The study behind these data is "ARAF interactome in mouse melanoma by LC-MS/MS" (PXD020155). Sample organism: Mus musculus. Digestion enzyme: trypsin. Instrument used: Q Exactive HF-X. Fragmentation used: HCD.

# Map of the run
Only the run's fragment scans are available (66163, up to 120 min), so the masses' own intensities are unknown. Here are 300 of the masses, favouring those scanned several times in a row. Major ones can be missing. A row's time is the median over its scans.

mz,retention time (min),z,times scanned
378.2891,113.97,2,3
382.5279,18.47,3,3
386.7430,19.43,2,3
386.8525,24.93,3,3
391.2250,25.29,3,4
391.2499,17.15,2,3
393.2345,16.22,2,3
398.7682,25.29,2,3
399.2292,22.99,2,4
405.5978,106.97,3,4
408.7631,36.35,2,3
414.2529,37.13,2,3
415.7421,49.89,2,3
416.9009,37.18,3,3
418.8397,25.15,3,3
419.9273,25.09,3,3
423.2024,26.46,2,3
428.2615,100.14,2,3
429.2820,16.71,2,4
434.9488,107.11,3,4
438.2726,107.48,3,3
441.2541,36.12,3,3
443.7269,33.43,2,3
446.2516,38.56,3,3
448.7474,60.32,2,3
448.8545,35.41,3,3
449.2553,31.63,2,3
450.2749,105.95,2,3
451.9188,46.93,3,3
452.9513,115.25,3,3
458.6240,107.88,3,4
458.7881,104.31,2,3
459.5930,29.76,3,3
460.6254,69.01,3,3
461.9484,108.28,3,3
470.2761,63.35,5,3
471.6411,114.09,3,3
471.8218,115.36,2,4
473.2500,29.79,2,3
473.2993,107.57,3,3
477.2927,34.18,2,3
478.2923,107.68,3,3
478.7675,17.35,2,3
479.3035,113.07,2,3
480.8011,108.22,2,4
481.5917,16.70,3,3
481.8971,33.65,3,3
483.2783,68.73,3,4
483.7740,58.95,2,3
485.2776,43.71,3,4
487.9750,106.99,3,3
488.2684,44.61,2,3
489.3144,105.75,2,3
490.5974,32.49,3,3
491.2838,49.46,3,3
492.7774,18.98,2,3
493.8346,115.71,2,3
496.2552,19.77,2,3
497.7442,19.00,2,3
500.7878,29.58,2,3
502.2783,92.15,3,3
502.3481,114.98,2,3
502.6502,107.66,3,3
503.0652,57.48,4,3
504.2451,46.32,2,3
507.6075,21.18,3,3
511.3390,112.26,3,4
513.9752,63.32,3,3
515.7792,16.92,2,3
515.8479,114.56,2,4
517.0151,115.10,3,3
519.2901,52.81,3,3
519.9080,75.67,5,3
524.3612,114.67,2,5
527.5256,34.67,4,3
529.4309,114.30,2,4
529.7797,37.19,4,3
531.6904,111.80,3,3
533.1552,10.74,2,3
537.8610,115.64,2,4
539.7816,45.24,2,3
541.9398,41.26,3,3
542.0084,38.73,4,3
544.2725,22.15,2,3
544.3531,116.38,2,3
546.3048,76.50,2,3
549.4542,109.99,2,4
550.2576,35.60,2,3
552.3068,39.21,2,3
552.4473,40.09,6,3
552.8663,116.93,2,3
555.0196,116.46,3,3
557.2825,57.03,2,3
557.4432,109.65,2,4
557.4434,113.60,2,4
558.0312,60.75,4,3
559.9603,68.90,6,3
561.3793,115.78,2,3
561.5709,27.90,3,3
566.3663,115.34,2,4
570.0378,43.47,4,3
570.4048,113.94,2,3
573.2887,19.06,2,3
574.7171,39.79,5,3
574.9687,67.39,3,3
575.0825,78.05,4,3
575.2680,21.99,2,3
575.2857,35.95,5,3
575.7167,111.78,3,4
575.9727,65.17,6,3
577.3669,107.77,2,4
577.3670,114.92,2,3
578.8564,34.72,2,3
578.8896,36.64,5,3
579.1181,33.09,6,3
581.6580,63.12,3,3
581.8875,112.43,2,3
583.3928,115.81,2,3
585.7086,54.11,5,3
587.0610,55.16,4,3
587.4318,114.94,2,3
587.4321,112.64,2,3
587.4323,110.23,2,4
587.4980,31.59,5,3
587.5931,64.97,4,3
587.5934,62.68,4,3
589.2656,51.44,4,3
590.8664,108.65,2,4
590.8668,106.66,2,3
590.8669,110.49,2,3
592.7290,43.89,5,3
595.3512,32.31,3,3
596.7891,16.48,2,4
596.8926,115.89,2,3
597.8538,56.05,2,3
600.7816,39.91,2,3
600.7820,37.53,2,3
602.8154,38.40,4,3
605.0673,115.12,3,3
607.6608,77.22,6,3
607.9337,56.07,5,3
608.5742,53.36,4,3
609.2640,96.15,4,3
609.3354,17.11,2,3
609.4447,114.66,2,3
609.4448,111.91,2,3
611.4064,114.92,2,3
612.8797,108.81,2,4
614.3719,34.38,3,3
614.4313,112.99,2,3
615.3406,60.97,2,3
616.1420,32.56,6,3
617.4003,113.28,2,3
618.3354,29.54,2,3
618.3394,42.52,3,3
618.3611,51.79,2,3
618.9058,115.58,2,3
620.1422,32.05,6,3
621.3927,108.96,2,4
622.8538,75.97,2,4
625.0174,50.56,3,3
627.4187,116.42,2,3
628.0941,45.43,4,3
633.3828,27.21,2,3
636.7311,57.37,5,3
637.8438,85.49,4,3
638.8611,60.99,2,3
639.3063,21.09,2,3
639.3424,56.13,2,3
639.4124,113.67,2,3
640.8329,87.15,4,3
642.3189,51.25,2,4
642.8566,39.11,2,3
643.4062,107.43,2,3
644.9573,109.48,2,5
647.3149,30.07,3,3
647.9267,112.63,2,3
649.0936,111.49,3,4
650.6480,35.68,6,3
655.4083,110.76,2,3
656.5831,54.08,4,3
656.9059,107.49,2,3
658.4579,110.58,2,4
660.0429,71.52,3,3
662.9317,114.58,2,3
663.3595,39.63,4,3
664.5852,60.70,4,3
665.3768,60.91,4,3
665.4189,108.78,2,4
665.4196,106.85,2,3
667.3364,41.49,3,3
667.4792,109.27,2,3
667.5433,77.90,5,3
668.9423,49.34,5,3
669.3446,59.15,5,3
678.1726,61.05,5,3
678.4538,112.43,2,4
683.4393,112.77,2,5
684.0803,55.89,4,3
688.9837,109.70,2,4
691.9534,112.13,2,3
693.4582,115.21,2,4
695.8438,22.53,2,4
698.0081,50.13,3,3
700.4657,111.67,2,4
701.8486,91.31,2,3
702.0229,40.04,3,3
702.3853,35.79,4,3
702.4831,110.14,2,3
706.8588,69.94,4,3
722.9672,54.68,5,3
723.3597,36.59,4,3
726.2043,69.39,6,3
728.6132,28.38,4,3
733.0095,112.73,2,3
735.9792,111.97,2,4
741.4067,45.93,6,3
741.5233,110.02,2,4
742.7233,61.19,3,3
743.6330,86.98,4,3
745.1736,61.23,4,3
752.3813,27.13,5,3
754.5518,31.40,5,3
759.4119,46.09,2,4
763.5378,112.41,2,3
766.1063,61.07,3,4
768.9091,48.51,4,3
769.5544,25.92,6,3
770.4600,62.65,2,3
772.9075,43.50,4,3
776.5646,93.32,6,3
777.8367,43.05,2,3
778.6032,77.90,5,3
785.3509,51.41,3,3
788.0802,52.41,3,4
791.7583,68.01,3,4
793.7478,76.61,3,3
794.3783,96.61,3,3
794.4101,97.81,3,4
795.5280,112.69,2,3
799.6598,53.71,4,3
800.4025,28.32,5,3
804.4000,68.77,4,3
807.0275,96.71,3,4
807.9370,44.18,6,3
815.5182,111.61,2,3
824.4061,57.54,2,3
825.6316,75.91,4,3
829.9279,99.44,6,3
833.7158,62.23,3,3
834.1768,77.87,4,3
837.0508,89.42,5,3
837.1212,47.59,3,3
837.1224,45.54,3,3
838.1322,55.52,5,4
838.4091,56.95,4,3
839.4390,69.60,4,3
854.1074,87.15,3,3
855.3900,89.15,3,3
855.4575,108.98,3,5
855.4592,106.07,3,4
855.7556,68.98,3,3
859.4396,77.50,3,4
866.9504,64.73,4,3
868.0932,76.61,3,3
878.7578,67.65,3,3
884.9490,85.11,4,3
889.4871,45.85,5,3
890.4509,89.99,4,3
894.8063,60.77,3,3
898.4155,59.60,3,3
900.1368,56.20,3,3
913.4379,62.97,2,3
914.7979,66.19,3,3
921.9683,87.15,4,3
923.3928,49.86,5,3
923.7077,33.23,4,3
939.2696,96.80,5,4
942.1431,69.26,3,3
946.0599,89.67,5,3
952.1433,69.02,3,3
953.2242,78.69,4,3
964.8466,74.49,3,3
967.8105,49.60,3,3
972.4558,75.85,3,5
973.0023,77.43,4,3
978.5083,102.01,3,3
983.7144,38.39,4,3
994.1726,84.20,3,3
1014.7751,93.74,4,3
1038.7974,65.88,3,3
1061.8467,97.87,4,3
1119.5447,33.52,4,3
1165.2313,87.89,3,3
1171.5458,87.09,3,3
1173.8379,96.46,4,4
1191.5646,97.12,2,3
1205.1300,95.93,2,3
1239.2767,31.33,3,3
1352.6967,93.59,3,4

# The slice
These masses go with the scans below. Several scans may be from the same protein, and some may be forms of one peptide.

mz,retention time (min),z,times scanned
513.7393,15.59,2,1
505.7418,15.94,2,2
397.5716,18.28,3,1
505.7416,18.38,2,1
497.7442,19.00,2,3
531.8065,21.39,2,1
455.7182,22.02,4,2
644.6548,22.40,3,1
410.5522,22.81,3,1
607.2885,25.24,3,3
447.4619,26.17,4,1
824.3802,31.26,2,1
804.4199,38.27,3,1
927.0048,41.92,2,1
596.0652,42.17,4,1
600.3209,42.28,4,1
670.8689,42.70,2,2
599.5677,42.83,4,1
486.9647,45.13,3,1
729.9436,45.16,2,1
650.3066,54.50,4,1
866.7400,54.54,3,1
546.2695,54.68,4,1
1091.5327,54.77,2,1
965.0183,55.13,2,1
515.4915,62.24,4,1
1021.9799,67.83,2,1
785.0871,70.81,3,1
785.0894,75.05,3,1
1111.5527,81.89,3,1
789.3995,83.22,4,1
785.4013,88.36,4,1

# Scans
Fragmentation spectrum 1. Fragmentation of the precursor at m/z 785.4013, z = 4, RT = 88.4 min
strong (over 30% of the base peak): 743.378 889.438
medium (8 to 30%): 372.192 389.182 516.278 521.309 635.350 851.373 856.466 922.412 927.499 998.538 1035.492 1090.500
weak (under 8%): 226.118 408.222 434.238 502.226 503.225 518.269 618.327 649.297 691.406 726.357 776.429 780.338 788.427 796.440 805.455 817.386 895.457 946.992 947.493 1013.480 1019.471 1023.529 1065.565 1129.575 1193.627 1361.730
Peak assignments:
518.269 y4
743.378 y6
372.192 y6²⁺
856.466 y7
927.499 y8
998.538 y9
1129.575 y10
889.438 y16²⁺
691.406 b7
805.455 b8
1065.565 b10
1193.627 b11
1361.730 b13
726.357 y6-NH3
788.427 b8-NH3
226.118 internal QP
389.182 internal PYQ
408.222 internal VPNP
502.226 internal PPSGY
503.225 internal NPYQ
521.309 internal PNPVI
635.350 internal PNPVIN
649.297 internal PPSGYF
Proposed peptides:
* AVPNPVINPYQPAPPSGYFMAAIPQTQNR [0.90]
From: Polyadenylate-binding protein 1 (Pabpc1, P29341)

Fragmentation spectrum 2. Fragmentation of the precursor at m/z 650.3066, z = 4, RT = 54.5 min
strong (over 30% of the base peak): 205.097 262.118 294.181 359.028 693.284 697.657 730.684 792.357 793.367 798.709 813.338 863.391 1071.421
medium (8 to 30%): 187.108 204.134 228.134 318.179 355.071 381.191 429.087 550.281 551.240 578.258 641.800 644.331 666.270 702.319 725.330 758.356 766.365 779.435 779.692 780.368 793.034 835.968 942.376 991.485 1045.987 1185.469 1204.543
Peak assignments:
204.134 y2
318.179 y3
578.258 y5
693.284 y6
792.357 y7
863.391 y8
991.485 y9
1045.987 y18²⁺
697.657 y18³⁺
730.684 y19³⁺
779.692 y20³⁺
798.709 y21³⁺
205.097 b2
262.118 b3
187.108 y2-NH3
Proposed peptides:
* GFGFVSFERHEDAQKAVDEMNGK [0.99]
From: Polyadenylate-binding protein 1 (Pabpc1, P29341)

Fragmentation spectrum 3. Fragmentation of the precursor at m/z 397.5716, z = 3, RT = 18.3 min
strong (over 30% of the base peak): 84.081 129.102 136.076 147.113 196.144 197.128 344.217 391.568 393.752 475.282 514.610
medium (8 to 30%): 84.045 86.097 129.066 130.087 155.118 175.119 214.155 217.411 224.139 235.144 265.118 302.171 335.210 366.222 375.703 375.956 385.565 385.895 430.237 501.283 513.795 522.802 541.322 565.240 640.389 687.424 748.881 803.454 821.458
Peak assignments:
147.113 y1
687.424 y6
344.217 y6²⁺
393.752 y7²⁺
475.282 y8²⁺
522.802 b9²⁺
129.102 y1-H2O
130.087 y1-NH3
224.139 b2-H2O
513.795 b9-H2O²⁺
214.155 a2
391.568 parent-H2O³⁺
84.045 immonium Q-NH3
84.081 immonium K-NH3
86.097 immonium L/I
136.076 immonium Y
Proposed peptides:
* QIYVGRAQKK [0.90]
From: Polyadenylate-binding protein 1 (Pabpc1, P29341)

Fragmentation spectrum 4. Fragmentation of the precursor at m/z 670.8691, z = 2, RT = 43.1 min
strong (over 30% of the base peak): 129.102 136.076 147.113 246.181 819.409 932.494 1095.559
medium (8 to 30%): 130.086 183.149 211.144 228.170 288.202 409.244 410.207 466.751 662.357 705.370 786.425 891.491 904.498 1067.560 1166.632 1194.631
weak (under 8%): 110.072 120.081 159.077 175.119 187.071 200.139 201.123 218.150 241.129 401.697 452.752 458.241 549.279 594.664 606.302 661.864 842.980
Peak assignments:
147.113 y1
246.181 y2
409.244 y3
549.279 b4
606.302 b5
705.370 b6
819.409 b7
410.207 b7²⁺
932.494 b8
466.751 b8²⁺
1095.559 b9
1194.631 b10
129.102 y1-H2O
130.086 y1-NH3
228.170 y2-H2O
241.129 b2-NH3
401.697 b7-NH3²⁺
458.241 b8-NH3²⁺
904.498 a8
1067.560 a9
1166.632 a10
661.864 parent-H2O²⁺
662.357 parent-NH3²⁺
136.076 immonium Y
Proposed peptides:
* TRYQGVNLYVK [0.99]
From: Polyadenylate-binding protein 1 (Pabpc1, P29341)

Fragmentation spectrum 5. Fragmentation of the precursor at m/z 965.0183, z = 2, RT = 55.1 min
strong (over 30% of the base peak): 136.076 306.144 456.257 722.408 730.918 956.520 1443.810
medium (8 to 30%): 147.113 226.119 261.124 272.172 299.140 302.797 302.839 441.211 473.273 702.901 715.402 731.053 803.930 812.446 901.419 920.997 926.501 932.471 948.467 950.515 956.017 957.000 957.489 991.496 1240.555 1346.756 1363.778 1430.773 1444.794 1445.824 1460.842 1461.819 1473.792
Peak assignments:
272.172 y2
456.257 y4
1363.778 y12
1460.842 y13
730.918 y13²⁺
812.446 y14²⁺
306.144 b3
991.496 b9
1473.792 b13
1346.756 y12-NH3
1443.810 y13-NH3
722.408 y13-NH3²⁺
803.930 y14-NH3²⁺
920.997 y16-NH3²⁺
956.017 parent-H2O²⁺
956.520 parent-NH3²⁺
261.124 internal YP
136.076 immonium Y
Proposed peptides:
* AAYYPPSQIAQLR[Methyl]PSPR [0.35]
From: Polyadenylate-binding protein 1 (Pabpc1, P29341), if the peptide is right

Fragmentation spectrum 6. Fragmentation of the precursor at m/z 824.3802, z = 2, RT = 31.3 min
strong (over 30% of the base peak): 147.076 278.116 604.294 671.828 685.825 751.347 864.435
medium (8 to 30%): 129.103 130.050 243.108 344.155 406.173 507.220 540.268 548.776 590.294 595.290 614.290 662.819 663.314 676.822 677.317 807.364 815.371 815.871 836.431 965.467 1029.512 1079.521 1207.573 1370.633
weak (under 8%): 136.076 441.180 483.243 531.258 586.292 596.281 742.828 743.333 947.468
Peak assignments:
147.076 y1
278.116 y2
441.180 y3
614.290 b5
751.347 b6
864.435 b7
965.467 b8
483.243 b8²⁺
1079.521 b9
540.268 b9²⁺
1207.573 b10
604.294 b10²⁺
1370.633 b11
685.825 b11²⁺
130.050 y1-NH3
596.281 b5-H2O
947.468 b8-H2O
531.258 b9-H2O²⁺
595.290 b10-H2O²⁺
676.822 b11-H2O²⁺
677.317 b11-NH3²⁺
742.828 b12-NH3²⁺
586.292 a5
836.431 a7
815.371 parent-H2O²⁺
815.871 parent-NH3²⁺
243.108 internal NQ
344.155 internal TNQ
406.173 internal NQY
507.220 internal TNQY
136.076 immonium Y
743.333 b12-NH3²⁺ 13C
Proposed peptides:
* EERQAHLTNQYMQ [0.99]
From: Polyadenylate-binding protein 1 (Pabpc1, P29341)

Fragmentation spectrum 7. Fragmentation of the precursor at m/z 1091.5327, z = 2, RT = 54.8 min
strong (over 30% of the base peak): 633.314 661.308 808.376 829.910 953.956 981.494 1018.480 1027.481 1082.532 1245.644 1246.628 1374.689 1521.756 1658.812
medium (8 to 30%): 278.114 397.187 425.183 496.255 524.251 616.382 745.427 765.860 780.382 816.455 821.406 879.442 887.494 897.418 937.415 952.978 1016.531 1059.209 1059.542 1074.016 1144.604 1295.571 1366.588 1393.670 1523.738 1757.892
Peak assignments:
616.382 y5
745.427 y6
816.455 y7
887.494 y8
1016.531 y9
1144.604 y10
1245.644 y11
1374.689 y12
1521.756 y13
1658.812 y14
829.910 y14²⁺
1757.892 y15
879.442 y15²⁺
952.978 y16²⁺
981.494 y17²⁺
278.114 b3
425.183 b4
524.251 b5
661.308 b6
808.376 b7
937.415 b8
1295.571 b11
1366.588 b12
897.418 b16²⁺
953.956 b17²⁺
1018.480 b18²⁺
821.406 y14-NH3²⁺
397.187 a4
496.255 a5
633.314 a6
780.382 a7
1082.532 parent-H2O²⁺
Proposed peptides:
* GYGFVHFETQEAAERAIEK [0.99]
From: Polyadenylate-binding protein 1 (Pabpc1, P29341)

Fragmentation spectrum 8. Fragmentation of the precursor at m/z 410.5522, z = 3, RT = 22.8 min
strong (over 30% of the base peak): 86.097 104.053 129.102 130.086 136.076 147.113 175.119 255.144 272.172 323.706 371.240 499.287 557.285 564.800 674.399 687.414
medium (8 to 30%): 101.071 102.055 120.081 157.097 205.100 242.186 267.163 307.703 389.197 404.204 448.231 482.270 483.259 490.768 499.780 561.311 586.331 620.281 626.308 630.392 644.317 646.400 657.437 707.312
Peak assignments:
175.119 y1
272.172 y2
371.240 y3
586.331 y5
564.800 y10²⁺
389.197 b3
557.285 b5
644.317 b6
255.144 y2-NH3
482.270 y4-NH3
490.768 y9-NH3²⁺
626.308 b6-H2O
205.100 a2
101.071 immonium Q
104.053 immonium M
Proposed peptides:
* TMRPASSQVPR [0.99]
From: Polyadenylate-binding protein 1 (Pabpc1, P29341)

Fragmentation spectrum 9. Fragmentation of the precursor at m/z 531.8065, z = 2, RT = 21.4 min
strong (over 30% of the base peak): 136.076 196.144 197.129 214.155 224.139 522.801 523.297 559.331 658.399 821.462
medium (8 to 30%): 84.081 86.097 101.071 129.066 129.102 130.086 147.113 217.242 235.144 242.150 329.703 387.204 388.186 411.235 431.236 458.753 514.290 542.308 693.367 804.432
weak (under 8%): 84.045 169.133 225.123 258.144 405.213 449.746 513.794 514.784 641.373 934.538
Compared with scan 3, the neutral mass is about 128.09 Da lighter. Recurring here: scan 3's y1. Moved by the same mass, divided by the ion's charge: scan 3's b9²⁺ to 458.753 (b8²⁺ here), y6 to 559.331 (y5 here), y7²⁺ to 329.703 (y6²⁺ here), y8²⁺ to 411.235 (y7²⁺ here).
Peak assignments:
147.113 y1
559.331 y5
658.399 y6
329.703 y6²⁺
821.462 y7
411.235 y7²⁺
934.538 y8
242.150 b2
405.213 b3
458.753 b8²⁺
129.102 y1-H2O
130.086 y1-NH3
258.144 y2-NH3
542.308 y5-NH3
641.373 y6-NH3
804.432 y7-NH3
224.139 b2-H2O
225.123 b2-NH3
387.204 b3-H2O
388.186 b3-NH3
449.746 b8-H2O²⁺
101.071 a1
214.155 a2
522.801 parent-H2O²⁺
523.297 parent-NH3²⁺
84.045 immonium Q-NH3
84.081 immonium K-NH3
86.097 immonium L/I
136.076 immonium Y
Proposed peptides:
* QIYVGRAQK [0.99]
From: Polyadenylate-binding protein 1 (Pabpc1, P29341)

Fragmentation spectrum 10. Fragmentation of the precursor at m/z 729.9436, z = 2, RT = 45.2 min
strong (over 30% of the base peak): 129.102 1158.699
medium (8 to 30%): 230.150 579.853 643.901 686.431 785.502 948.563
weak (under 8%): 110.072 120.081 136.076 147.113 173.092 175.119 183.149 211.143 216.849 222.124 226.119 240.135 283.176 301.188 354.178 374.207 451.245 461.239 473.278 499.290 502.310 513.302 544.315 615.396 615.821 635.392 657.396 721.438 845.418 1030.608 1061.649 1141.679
Peak assignments:
147.113 y1
502.310 y4
615.396 y5
686.431 y6
785.502 y7
948.563 y8
1061.649 y9
1158.699 y10
579.853 y10²⁺
643.901 y11²⁺
173.092 b2
301.188 b3
129.102 y1-H2O
1141.679 y10-NH3
635.392 y11-NH3²⁺
283.176 b3-H2O
721.438 parent-NH3²⁺
183.149 internal PL-CO
211.143 internal PL
230.150 internal TK
374.207 internal PLY
473.278 internal PLYV
544.315 internal PLYVA
657.396 internal PLYVAL
136.076 immonium Y
Proposed peptides:
* ATKPLYVALAQRK [0.99]
From: Polyadenylate-binding protein 1 (Pabpc1, P29341)

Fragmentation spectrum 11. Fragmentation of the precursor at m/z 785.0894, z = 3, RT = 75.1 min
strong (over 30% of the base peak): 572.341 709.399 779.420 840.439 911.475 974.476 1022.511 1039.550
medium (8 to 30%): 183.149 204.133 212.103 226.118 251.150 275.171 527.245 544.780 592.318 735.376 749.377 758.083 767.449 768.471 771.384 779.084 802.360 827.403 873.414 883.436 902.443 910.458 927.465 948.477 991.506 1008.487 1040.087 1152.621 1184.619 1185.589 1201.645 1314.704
Peak assignments:
204.133 y2
275.171 y3
572.341 y6
709.399 y7
840.439 y8
911.475 y9
1039.550 y10
1152.621 y11
991.506 b8
544.780 b9²⁺
1201.645 b10
1314.704 b11
1022.511 y10-NH3
212.103 b2-CH4SO
827.403 b7-NH3
974.476 b8-NH3
1184.619 b10-NH3
592.318 b10-H2O²⁺
779.084 parent-H2O³⁺
779.420 parent-NH3³⁺
Proposed peptides:
* QM[Oxidation]LGERLFPLIQAMHPSLAGK [0.99]
From: Polyadenylate-binding protein 1 (Pabpc1, P29341)

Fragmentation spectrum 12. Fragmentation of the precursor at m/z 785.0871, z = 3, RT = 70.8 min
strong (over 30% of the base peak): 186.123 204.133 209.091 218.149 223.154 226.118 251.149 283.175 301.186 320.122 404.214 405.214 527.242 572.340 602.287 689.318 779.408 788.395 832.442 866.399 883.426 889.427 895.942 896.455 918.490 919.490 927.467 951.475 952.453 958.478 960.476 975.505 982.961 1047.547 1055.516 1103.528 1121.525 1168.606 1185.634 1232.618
Peak assignments:
204.133 y2
572.340 y6
927.467 y9
1055.516 y10
1168.606 y11
975.505 b8
1185.634 b10
186.123 y2-H2O
958.478 b8-NH3
779.408 parent-NH3³⁺
Proposed peptides:
* QMLGERLFPLIQAM[Oxidation]HPSLAGK [0.90]
From: Polyadenylate-binding protein 1 (Pabpc1, P29341)

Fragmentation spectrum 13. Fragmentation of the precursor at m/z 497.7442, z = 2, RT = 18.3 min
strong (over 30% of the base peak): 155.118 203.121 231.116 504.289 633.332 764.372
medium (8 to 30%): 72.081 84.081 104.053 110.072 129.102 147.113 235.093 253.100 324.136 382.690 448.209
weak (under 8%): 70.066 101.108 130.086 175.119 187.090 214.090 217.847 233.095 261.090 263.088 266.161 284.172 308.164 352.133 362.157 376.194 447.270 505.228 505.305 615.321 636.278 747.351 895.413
Peak assignments:
147.113 y1
447.270 y4
504.289 y5
633.332 y6
764.372 y7
382.690 y7²⁺
895.413 y8
448.209 y8²⁺
231.116 b2
362.157 b3
129.102 y1-H2O
130.086 y1-NH3
615.321 y6-H2O
308.164 y6-H2O²⁺
747.351 y7-NH3
203.121 a2
233.095 internal ME-CO
235.093 internal MM-CO
261.090 internal ME
263.088 internal MM
72.081 immonium V
84.081 immonium K-NH3
101.108 immonium K
104.053 immonium M
Proposed peptides:
* VMMEGGRSK [0.99]
From: Polyadenylate-binding protein 1 (Pabpc1, P29341)

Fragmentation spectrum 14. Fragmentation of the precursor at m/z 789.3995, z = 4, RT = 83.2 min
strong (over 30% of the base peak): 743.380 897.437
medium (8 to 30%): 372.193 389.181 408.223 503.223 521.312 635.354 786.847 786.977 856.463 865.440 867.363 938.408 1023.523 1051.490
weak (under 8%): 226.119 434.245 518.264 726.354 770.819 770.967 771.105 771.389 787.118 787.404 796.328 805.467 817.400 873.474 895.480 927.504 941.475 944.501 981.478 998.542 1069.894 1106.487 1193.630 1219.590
Against scan 1, the neutral mass is about 15.99 Da heavier. Shared peaks include scan 1's b8, b11, y4, y6, y6²⁺, y7, y8 and y9. Shifted by that mass, divided by the ion's charge: scan 1's y16²⁺ to 897.437.
Peak assignments:
518.264 y4
743.380 y6
372.193 y6²⁺
856.463 y7
927.504 y8
998.542 y9
897.437 y16²⁺
981.478 y18²⁺
805.467 b8
1193.630 b11
726.354 y6-NH3
865.440 y16-CH4SO²⁺
226.119 internal QP
389.181 internal PYQ
408.223 internal VPNP
503.223 internal NPYQ
521.312 internal PNPVI
635.354 internal PNPVIN
Proposed peptides:
* AVPNPVINPYQPAPPSGYFM[Oxidation]AAIPQTQNR [0.90]
From: Polyadenylate-binding protein 1 (Pabpc1, P29341)

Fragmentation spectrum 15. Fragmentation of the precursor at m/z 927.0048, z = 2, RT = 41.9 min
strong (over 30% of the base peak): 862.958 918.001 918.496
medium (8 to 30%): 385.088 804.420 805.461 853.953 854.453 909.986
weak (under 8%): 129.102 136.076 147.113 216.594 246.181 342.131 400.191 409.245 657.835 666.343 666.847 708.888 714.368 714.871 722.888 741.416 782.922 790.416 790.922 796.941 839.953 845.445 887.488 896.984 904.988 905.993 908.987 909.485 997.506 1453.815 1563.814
Relative to scan 4, the neutral mass is about 512.27 Da heavier. Shared peaks include that scan's y1, y2 and y3. Moved by the same mass, divided by the ion's charge: that scan's b7²⁺ to 666.343 (b11²⁺ here), b8²⁺ to 722.888 (b12²⁺ here).
Peak assignments:
147.113 y1
246.181 y2
409.245 y3
1453.815 y12
805.461 y13²⁺
400.191 b3
666.343 b11²⁺
722.888 b12²⁺
804.420 b13²⁺
853.953 b14²⁺
129.102 y1-H2O
796.941 y13-NH3²⁺
657.835 b11-NH3²⁺
714.368 b12-NH3²⁺
845.445 b14-NH3²⁺
918.001 parent-H2O²⁺
918.496 parent-NH3²⁺
136.076 immonium Y
666.847 b11²⁺ 13C
714.871 b12-NH3²⁺ 13C
854.453 b14²⁺ 13C
Proposed peptides:
* QDRITRYQGVNLYVK [0.90]
From: Polyadenylate-binding protein 1 (Pabpc1, P29341)

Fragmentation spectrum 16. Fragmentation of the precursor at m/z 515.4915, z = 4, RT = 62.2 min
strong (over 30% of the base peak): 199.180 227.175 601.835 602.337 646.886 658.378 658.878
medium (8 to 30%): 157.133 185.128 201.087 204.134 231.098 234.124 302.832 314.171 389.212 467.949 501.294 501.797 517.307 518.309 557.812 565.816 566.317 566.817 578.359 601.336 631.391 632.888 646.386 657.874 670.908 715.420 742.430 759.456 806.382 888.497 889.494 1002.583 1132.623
Peak assignments:
204.134 y2
806.382 y13²⁺
234.124 a2
Proposed peptides:
* NFGEDM[Oxidation]DDERLKELFGK [0.60]
From: Polyadenylate-binding protein 1 (Pabpc1, P29341), if the peptide is right

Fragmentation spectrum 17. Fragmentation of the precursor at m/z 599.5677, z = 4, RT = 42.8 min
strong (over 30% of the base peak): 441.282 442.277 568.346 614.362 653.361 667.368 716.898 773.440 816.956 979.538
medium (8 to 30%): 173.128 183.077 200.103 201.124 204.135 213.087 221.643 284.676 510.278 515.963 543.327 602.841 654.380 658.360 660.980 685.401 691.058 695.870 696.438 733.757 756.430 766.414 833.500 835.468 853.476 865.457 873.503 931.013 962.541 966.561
Peak assignments:
442.277 y4
221.643 y4²⁺
543.327 y5
614.362 y6
685.401 y7
756.430 y8
654.380 y14²⁺
Proposed peptides:
* VANTSTQTMGPR[Methyl]PAAAAAAATPAVR [0.35]
From: Polyadenylate-binding protein 1 (Pabpc1, P29341), if the peptide is right

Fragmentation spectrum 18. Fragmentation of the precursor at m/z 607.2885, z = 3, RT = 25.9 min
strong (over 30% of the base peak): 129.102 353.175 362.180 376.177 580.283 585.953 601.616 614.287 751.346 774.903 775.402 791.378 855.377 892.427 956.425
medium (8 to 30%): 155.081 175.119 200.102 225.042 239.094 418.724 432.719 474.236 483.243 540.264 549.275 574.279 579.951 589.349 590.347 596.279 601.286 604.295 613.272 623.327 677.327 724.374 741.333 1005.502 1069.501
Relative to scan 6, the neutral mass is about 172.10 Da heavier. Recurring here: scan 6's b5, b6, b8²⁺, b9²⁺ and b10²⁺. Moved by the same mass: that scan's y3 to 613.272 (y4 here).
Peak assignments:
175.119 y1
613.272 y4
741.333 y5
855.377 y6
956.425 y7
1069.501 y8
614.287 b5
751.346 b6
376.177 b6²⁺
432.719 b7²⁺
483.243 b8²⁺
540.264 b9²⁺
604.295 b10²⁺
549.275 y4-CH4SO
791.378 y6-CH4SO
892.427 y7-CH4SO
596.279 b5-H2O
474.236 b8-H2O²⁺
585.953 parent-CH4SO³⁺
601.286 parent-H2O³⁺
601.616 parent-NH3³⁺
200.102 internal QA
Proposed peptides:
* EERQAHLTNQYM[Oxidation]QR [0.99]
From: Polyadenylate-binding protein 1 (Pabpc1, P29341)

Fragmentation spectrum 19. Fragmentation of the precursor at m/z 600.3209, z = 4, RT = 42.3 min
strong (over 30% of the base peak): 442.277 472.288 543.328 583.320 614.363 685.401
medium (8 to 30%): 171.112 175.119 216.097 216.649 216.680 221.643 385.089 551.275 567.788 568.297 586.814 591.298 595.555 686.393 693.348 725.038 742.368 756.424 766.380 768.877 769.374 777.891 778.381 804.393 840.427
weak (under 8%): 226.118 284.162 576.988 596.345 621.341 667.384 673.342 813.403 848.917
Peak assignments:
175.119 y1
442.277 y4
221.643 y4²⁺
543.328 y5
614.363 y6
685.401 y7
171.112 b2
596.345 y6-H2O
667.384 y7-H2O
595.555 parent-H2O⁴⁺
Proposed peptides:
* VANTSTQTM[Oxidation]GPRPAAAAAAATPAVR isolated at M+1 [0.75]
From: Polyadenylate-binding protein 1 (Pabpc1, P29341), if the peptide is right

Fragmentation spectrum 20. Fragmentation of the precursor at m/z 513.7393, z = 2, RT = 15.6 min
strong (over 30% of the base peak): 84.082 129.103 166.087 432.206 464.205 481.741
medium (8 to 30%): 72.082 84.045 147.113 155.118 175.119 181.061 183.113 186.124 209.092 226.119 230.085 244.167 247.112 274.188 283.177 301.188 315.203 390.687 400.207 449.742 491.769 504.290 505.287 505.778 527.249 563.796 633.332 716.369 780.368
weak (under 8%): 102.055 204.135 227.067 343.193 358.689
Compared with scan 13, the neutral mass is about 31.99 Da heavier. Recurring here: that scan's y1, y5 and y6. Shifted by that mass, divided by the ion's charge: scan 13's y8²⁺ to 464.205.
Peak assignments:
147.113 y1
504.290 y5
633.332 y6
780.368 y7
390.687 y7²⁺
464.205 y8²⁺
247.112 b2
129.103 y1-H2O
716.369 y7-CH4SO
358.689 y7-CH4SO²⁺
432.206 y8-CH4SO²⁺
183.113 b2-CH4SO
481.741 parent-CH4SO²⁺
72.082 immonium V
84.045 immonium E-H2O
84.082 immonium K-NH3
102.055 immonium E
Proposed peptides:
* VM[Oxidation]M[Oxidation]EGGRSK [0.99]
From: Polyadenylate-binding protein 1 (Pabpc1, P29341)

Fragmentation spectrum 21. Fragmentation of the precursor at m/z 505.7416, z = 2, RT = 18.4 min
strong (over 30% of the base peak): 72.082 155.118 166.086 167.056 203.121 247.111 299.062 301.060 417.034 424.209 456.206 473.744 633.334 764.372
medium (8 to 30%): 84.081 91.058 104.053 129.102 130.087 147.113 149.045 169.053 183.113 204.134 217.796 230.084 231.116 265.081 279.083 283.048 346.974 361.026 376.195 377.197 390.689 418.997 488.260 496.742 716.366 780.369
Against scan 20, the neutral mass is about 16.00 Da lighter. The peaks in common include scan 20's b2, y1 and y6. Moved by the same mass, divided by the ion's charge: scan 20's y7 to 764.372, y8²⁺ to 456.206.
Peak assignments:
147.113 y1
633.334 y6
764.372 y7
456.206 y8²⁺
247.111 b2
129.102 y1-H2O
130.087 y1-NH3
424.209 y8-CH4SO²⁺
183.113 b2-CH4SO
473.744 parent-CH4SO²⁺
72.082 immonium V
84.081 immonium K-NH3
104.053 immonium M
Proposed peptides:
* VM[Oxidation]MEGGRSK [0.85]
* VMM[Oxidation]EGGRSK [0.15]
The site of the modification is ambiguous.
From: Polyadenylate-binding protein 1 (Pabpc1, P29341)

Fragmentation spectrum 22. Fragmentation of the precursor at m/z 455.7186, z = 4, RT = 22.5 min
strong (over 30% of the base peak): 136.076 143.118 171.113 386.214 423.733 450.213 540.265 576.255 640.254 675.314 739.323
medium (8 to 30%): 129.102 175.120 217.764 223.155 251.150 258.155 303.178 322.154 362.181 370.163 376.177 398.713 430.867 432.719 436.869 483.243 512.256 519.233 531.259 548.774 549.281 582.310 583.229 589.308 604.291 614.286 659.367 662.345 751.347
The same neutral mass as scan 18, in a different charge state, but 3 min earlier. Recurring here: that scan's b5, b6, b6²⁺, b7²⁺, b8²⁺, b9²⁺, b10²⁺ and y1.
Peak assignments:
175.120 y1
303.178 y2
450.213 y3
614.286 b5
751.347 b6
376.177 b6²⁺
432.719 b7²⁺
483.243 b8²⁺
540.265 b9²⁺
604.291 b10²⁺
386.214 y3-CH4SO
549.281 y4-CH4SO
531.259 b9-H2O²⁺
136.076 immonium Y
Proposed peptides:
* EERQAHLTNQYM[Oxidation]QR [0.99]
From: Polyadenylate-binding protein 1 (Pabpc1, P29341)

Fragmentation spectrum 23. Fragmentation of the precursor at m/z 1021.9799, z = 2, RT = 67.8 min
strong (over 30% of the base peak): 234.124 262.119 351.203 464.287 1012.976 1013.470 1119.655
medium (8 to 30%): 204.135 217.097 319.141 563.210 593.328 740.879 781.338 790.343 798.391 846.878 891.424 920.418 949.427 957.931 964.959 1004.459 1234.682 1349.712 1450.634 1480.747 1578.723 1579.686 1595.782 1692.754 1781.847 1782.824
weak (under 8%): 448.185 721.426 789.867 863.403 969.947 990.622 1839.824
Peak assignments:
204.135 y2
351.203 y3
464.287 y4
593.328 y5
721.426 y6
990.622 y8
1119.655 y9
1234.682 y10
1349.712 y11
1480.747 y12
740.879 y12²⁺
1595.782 y13
798.391 y13²⁺
1781.847 y15
891.424 y15²⁺
964.959 y16²⁺
262.119 b2
319.141 b3
448.185 b4
563.210 b5
1450.634 b12
1579.686 b13
790.343 b13²⁺
1692.754 b14
846.878 b14²⁺
1839.824 b15
920.418 b15²⁺
781.338 b13-H2O²⁺
234.124 a2
1012.976 parent-H2O²⁺
1013.470 parent-NH3²⁺
Proposed peptides:
* NFGEDMDDERLKELFGK [0.99]
From: Polyadenylate-binding protein 1 (Pabpc1, P29341)

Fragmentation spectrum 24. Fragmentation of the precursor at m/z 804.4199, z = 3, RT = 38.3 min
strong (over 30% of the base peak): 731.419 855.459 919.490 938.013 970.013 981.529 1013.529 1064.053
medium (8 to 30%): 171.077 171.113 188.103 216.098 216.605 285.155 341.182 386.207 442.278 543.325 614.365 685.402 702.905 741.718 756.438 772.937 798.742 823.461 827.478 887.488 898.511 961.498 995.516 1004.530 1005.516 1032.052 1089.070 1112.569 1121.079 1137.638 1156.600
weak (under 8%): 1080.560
Peak assignments:
442.278 y4
543.325 y5
614.365 y6
685.402 y7
756.438 y8
827.478 y9
898.511 y10
1137.638 y13
702.905 y15²⁺
731.419 y16²⁺
855.459 y18²⁺
919.490 y19²⁺
970.013 y20²⁺
1013.529 y21²⁺
1064.053 y22²⁺
1121.079 y23²⁺
1156.600 y24²⁺
171.113 b2
285.155 b3
386.207 b4
823.461 y18-CH4SO²⁺
887.488 y19-CH4SO²⁺
938.013 y20-CH4SO²⁺
961.498 y20-NH3²⁺
981.529 y21-CH4SO²⁺
1004.530 y21-H2O²⁺
1032.052 y22-CH4SO²⁺
1089.070 y23-CH4SO²⁺
1112.569 y23-NH3²⁺
798.742 parent-NH3³⁺
188.103 internal NT-CO
216.098 internal NT
341.182 internal AATP
Proposed peptides:
* VANTSTQTM[Oxidation]GPR[Methyl]PAAAAAAATPAVR [0.85]
From: Polyadenylate-binding protein 1 (Pabpc1, P29341)

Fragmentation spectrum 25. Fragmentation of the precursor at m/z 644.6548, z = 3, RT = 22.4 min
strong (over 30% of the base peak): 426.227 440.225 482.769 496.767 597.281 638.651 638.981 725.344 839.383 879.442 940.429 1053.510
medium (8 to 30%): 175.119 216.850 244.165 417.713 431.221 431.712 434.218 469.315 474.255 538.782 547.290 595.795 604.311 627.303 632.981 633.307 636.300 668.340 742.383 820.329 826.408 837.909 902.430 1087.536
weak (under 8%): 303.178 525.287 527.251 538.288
Peak assignments:
175.119 y1
303.178 y2
434.218 y3
597.281 y4
725.344 y5
839.383 y6
940.429 y7
1053.510 y8
595.795 y9²⁺
837.909 y13²⁺
902.430 y14²⁺
742.383 b6
879.442 b7
440.225 b7²⁺
496.767 b8²⁺
547.290 b9²⁺
604.311 b10²⁺
668.340 b11²⁺
431.221 b7-H2O²⁺
431.712 b7-NH3²⁺
538.288 b9-H2O²⁺
538.782 b9-NH3²⁺
638.651 parent-H2O³⁺
638.981 parent-NH3³⁺
Proposed peptides:
* KEERQAHLTNQYMQR [0.99]
From: Polyadenylate-binding protein 1 (Pabpc1, P29341)

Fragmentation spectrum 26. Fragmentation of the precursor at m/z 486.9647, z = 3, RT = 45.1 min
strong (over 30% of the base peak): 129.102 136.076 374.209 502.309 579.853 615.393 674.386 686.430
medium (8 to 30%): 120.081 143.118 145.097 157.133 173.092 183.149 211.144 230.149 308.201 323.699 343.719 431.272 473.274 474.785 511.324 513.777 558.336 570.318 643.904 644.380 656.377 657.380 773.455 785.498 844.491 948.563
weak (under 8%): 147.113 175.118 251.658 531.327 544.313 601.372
The same neutral mass as scan 10, at another charge and at about the same time. Recurring here: that scan's y1, y4, y5, y6, y7, y8, y10²⁺ and y11²⁺.
Peak assignments:
147.113 y1
431.272 y3
502.309 y4
251.658 y4²⁺
615.393 y5
308.201 y5²⁺
686.430 y6
343.719 y6²⁺
785.498 y7
948.563 y8
474.785 y8²⁺
531.327 y9²⁺
579.853 y10²⁺
643.904 y11²⁺
173.092 b2
511.324 b5
674.386 b6
773.455 b7
844.491 b8
129.102 y1-H2O
656.377 b6-H2O
145.097 a2
183.149 internal PL-CO
211.144 internal PL
230.149 internal TK
374.209 internal PLY
473.274 internal PLYV
544.313 internal PLYVA
136.076 immonium Y
Proposed peptides:
* ATKPLYVALAQRK [0.99]
From: Polyadenylate-binding protein 1 (Pabpc1, P29341)

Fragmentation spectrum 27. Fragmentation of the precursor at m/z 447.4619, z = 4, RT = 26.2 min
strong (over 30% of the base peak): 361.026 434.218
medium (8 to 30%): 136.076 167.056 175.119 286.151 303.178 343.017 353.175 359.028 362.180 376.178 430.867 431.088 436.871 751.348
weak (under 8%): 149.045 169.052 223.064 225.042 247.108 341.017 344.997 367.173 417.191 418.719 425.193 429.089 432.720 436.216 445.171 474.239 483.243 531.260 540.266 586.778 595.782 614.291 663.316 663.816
Peak assignments: none
Proposed peptides: no confident match

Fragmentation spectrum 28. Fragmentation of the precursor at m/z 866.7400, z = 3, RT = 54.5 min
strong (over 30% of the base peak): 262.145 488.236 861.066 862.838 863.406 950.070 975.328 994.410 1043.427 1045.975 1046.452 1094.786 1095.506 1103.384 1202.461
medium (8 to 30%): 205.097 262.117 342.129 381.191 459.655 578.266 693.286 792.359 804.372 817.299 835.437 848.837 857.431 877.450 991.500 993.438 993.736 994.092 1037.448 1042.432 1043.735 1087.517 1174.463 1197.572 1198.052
Same neutral mass as scan 2, at another charge and at about the same time. Shared peaks include scan 2's b2, b3, y5, y6, y7, y8, y9 and y18²⁺.
Peak assignments:
578.266 y5
693.286 y6
792.359 y7
863.406 y8
991.500 y9
1045.975 y18²⁺
1095.506 y19²⁺
1197.572 y21²⁺
205.097 b2
262.117 b3
804.372 b14²⁺
1198.052 b21²⁺
1037.448 y18-NH3²⁺
861.066 parent-NH3³⁺
Proposed peptides:
* GFGFVSFERHEDAQKAVDEMNGK [0.90]
From: Polyadenylate-binding protein 1 (Pabpc1, P29341)

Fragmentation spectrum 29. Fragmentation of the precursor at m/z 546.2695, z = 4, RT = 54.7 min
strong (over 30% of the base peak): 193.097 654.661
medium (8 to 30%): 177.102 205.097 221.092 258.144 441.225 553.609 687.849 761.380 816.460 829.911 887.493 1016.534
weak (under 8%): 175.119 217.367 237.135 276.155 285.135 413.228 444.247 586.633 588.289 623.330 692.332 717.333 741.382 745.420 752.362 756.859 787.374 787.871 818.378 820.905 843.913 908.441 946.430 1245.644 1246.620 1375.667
Same neutral mass as scan 7, in a different charge state and at about the same time. Recurring here: that scan's y6, y7, y8, y9, y11 and y14²⁺.
Peak assignments:
276.155 y2
745.420 y6
816.460 y7
887.493 y8
444.247 y8²⁺
1016.534 y9
1245.644 y11
623.330 y11²⁺
687.849 y12²⁺
761.380 y13²⁺
829.911 y14²⁺
553.609 y14³⁺
586.633 y15³⁺
654.661 y17³⁺
221.092 b2
258.144 y2-H2O
820.905 y14-H2O²⁺
193.097 a2
177.102 internal GF-CO
205.097 internal GF
237.135 internal VH
285.135 internal HF
441.225 internal GFVH
Proposed peptides:
* GYGFVHFETQEAAERAIEK [0.99]
From: Polyadenylate-binding protein 1 (Pabpc1, P29341)

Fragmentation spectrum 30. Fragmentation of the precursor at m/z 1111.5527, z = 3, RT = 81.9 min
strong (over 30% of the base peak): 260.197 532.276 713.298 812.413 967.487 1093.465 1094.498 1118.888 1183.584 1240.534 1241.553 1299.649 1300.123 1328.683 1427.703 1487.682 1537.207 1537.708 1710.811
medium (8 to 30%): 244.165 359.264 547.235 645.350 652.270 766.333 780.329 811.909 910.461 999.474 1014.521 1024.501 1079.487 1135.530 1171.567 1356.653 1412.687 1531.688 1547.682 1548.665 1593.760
Peak assignments:
260.197 y2
359.264 y3
967.487 y8
811.909 y14²⁺
910.461 b8
1024.501 b9
1171.567 b10
1299.649 b11
1427.703 b12
1710.811 b15
1183.584 b21²⁺
1356.653 b24²⁺
1487.682 b26²⁺
1537.207 b27²⁺
1593.760 b28²⁺
812.413 y14²⁺ 13C
1537.708 b27²⁺ 13C
Proposed peptides:
* RSLGYAYVNFQQPADAERALDTMNFDVIK [0.90]
From: Polyadenylate-binding protein 1 (Pabpc1, P29341)

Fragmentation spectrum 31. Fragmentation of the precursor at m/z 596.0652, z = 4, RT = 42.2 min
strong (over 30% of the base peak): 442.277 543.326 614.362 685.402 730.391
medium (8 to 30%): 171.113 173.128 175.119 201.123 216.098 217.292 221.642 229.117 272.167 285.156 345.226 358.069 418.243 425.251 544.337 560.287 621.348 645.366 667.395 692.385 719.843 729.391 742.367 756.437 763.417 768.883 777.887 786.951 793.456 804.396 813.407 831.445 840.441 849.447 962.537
Compared with scan 24, the neutral mass is about 30.01 Da lighter. The peaks in common include scan 24's b2, b3, y4, y5, y6, y7 and y8.
Peak assignments:
175.119 y1
345.226 y3
442.277 y4
221.642 y4²⁺
543.326 y5
272.167 y5²⁺
614.362 y6
685.402 y7
756.437 y8
171.113 b2
285.156 b3
742.367 b15²⁺
777.887 b16²⁺
813.407 b17²⁺
425.251 y4-NH3
667.395 y7-H2O
831.445 y18-H2O²⁺
768.883 b16-H2O²⁺
804.396 b17-H2O²⁺
216.098 internal NT
Proposed peptides:
* VANTSTQTMGPRPAAAAAAATPAVR [0.99]
From: Polyadenylate-binding protein 1 (Pabpc1, P29341)

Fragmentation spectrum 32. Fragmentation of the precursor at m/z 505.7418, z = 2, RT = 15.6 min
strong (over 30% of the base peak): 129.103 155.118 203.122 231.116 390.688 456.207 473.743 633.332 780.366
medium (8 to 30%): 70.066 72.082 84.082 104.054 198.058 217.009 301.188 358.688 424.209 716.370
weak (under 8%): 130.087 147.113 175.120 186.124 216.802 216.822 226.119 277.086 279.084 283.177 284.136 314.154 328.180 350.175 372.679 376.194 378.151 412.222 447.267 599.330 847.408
Same precursor as scan 21, but 3 min earlier. A modification may sit on another residue here, which would move the fragments between the two sites. Shared peaks include that scan's y1, y6 and y8²⁺.
Peak assignments:
147.113 y1
447.267 y4
633.332 y6
780.366 y7
390.688 y7²⁺
456.207 y8²⁺
231.116 b2
378.151 b3
129.103 y1-H2O
130.087 y1-NH3
716.370 y7-CH4SO
358.688 y7-CH4SO²⁺
847.408 y8-CH4SO
424.209 y8-CH4SO²⁺
314.154 b3-CH4SO
203.122 a2
473.743 parent-CH4SO²⁺
277.086 internal M[Oxidation]E
279.084 internal MM[Oxidation]
72.082 immonium V
84.082 immonium K-NH3
104.054 immonium M
Proposed peptides:
* VMM[Oxidation]EGGRSK [0.99]
From: Polyadenylate-binding protein 1 (Pabpc1, P29341)

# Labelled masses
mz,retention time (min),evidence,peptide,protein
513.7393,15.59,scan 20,VM[Oxidation]M[Oxidation]EGGRSK,Pabpc1
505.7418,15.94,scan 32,VMM[Oxidation]EGGRSK,Pabpc1
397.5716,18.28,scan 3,QIYVGRAQKK,Pabpc1
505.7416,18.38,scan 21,VM[Oxidation]MEGGRSK (site uncertain),Pabpc1
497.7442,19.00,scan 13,VMMEGGRSK,Pabpc1
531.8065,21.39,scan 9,QIYVGRAQK,Pabpc1
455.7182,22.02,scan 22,EERQAHLTNQYM[Oxidation]QR,Pabpc1
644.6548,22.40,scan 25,KEERQAHLTNQYMQR,Pabpc1
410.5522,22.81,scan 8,TMRPASSQVPR,Pabpc1
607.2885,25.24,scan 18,EERQAHLTNQYM[Oxidation]QR,Pabpc1
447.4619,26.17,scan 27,not assigned,-
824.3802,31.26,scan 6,EERQAHLTNQYMQ,Pabpc1
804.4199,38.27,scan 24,VANTSTQTM[Oxidation]GPR[Methyl]PAAAAAAATPAVR,Pabpc1
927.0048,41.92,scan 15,QDRITRYQGVNLYVK,Pabpc1
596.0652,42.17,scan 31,VANTSTQTMGPRPAAAAAAATPAVR,Pabpc1
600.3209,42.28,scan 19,VANTSTQTM[Oxidation]GPRPAAAAAAATPAVR isolated at M+1 (uncertain),"Pabpc1, if the peptide is right"
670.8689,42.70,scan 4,TRYQGVNLYVK,Pabpc1
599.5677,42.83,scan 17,VANTSTQTMGPR[Methyl]PAAAAAAATPAVR (only a guess),"Pabpc1, if the peptide is right"
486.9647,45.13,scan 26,ATKPLYVALAQRK,Pabpc1
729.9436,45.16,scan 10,ATKPLYVALAQRK,Pabpc1
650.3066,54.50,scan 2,GFGFVSFERHEDAQKAVDEMNGK,Pabpc1
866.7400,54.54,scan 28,GFGFVSFERHEDAQKAVDEMNGK,Pabpc1
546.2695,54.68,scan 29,GYGFVHFETQEAAERAIEK,Pabpc1
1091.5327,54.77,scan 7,GYGFVHFETQEAAERAIEK,Pabpc1
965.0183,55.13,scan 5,AAYYPPSQIAQLR[Methyl]PSPR (only a guess),"Pabpc1, if the peptide is right"
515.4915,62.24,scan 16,NFGEDM[Oxidation]DDERLKELFGK (uncertain),"Pabpc1, if the peptide is right"
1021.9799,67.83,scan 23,NFGEDMDDERLKELFGK,Pabpc1
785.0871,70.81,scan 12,QMLGERLFPLIQAM[Oxidation]HPSLAGK,Pabpc1
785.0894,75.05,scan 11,QM[Oxidation]LGERLFPLIQAMHPSLAGK,Pabpc1
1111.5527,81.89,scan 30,RSLGYAYVNFQQPADAERALDTMNFDVIK,Pabpc1
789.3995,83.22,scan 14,AVPNPVINPYQPAPPSGYFM[Oxidation]AAIPQTQNR,Pabpc1
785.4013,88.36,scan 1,AVPNPVINPYQPAPPSGYFMAAIPQTQNR,Pabpc1

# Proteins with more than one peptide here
- Scans 1, 2, 3, 4, 6, 7, 8, 9, 10, 11, 12, 13, 14, 15, 18, 20, 21, 22, 23, 24, 25, 26, 28, 29, 30, 31 and 32: 17 peptides of Polyadenylate-binding protein 1 (Pabpc1, P29341). These scans cover residues 50-78, 139-157, 197-213, 232-254, 260-269, 285-299, 325-333, 359-385, 391-419, 465-475, 482-506 and 560-580 of its 636 residues. Scans 5, 16, 17 and 19 may belong here too.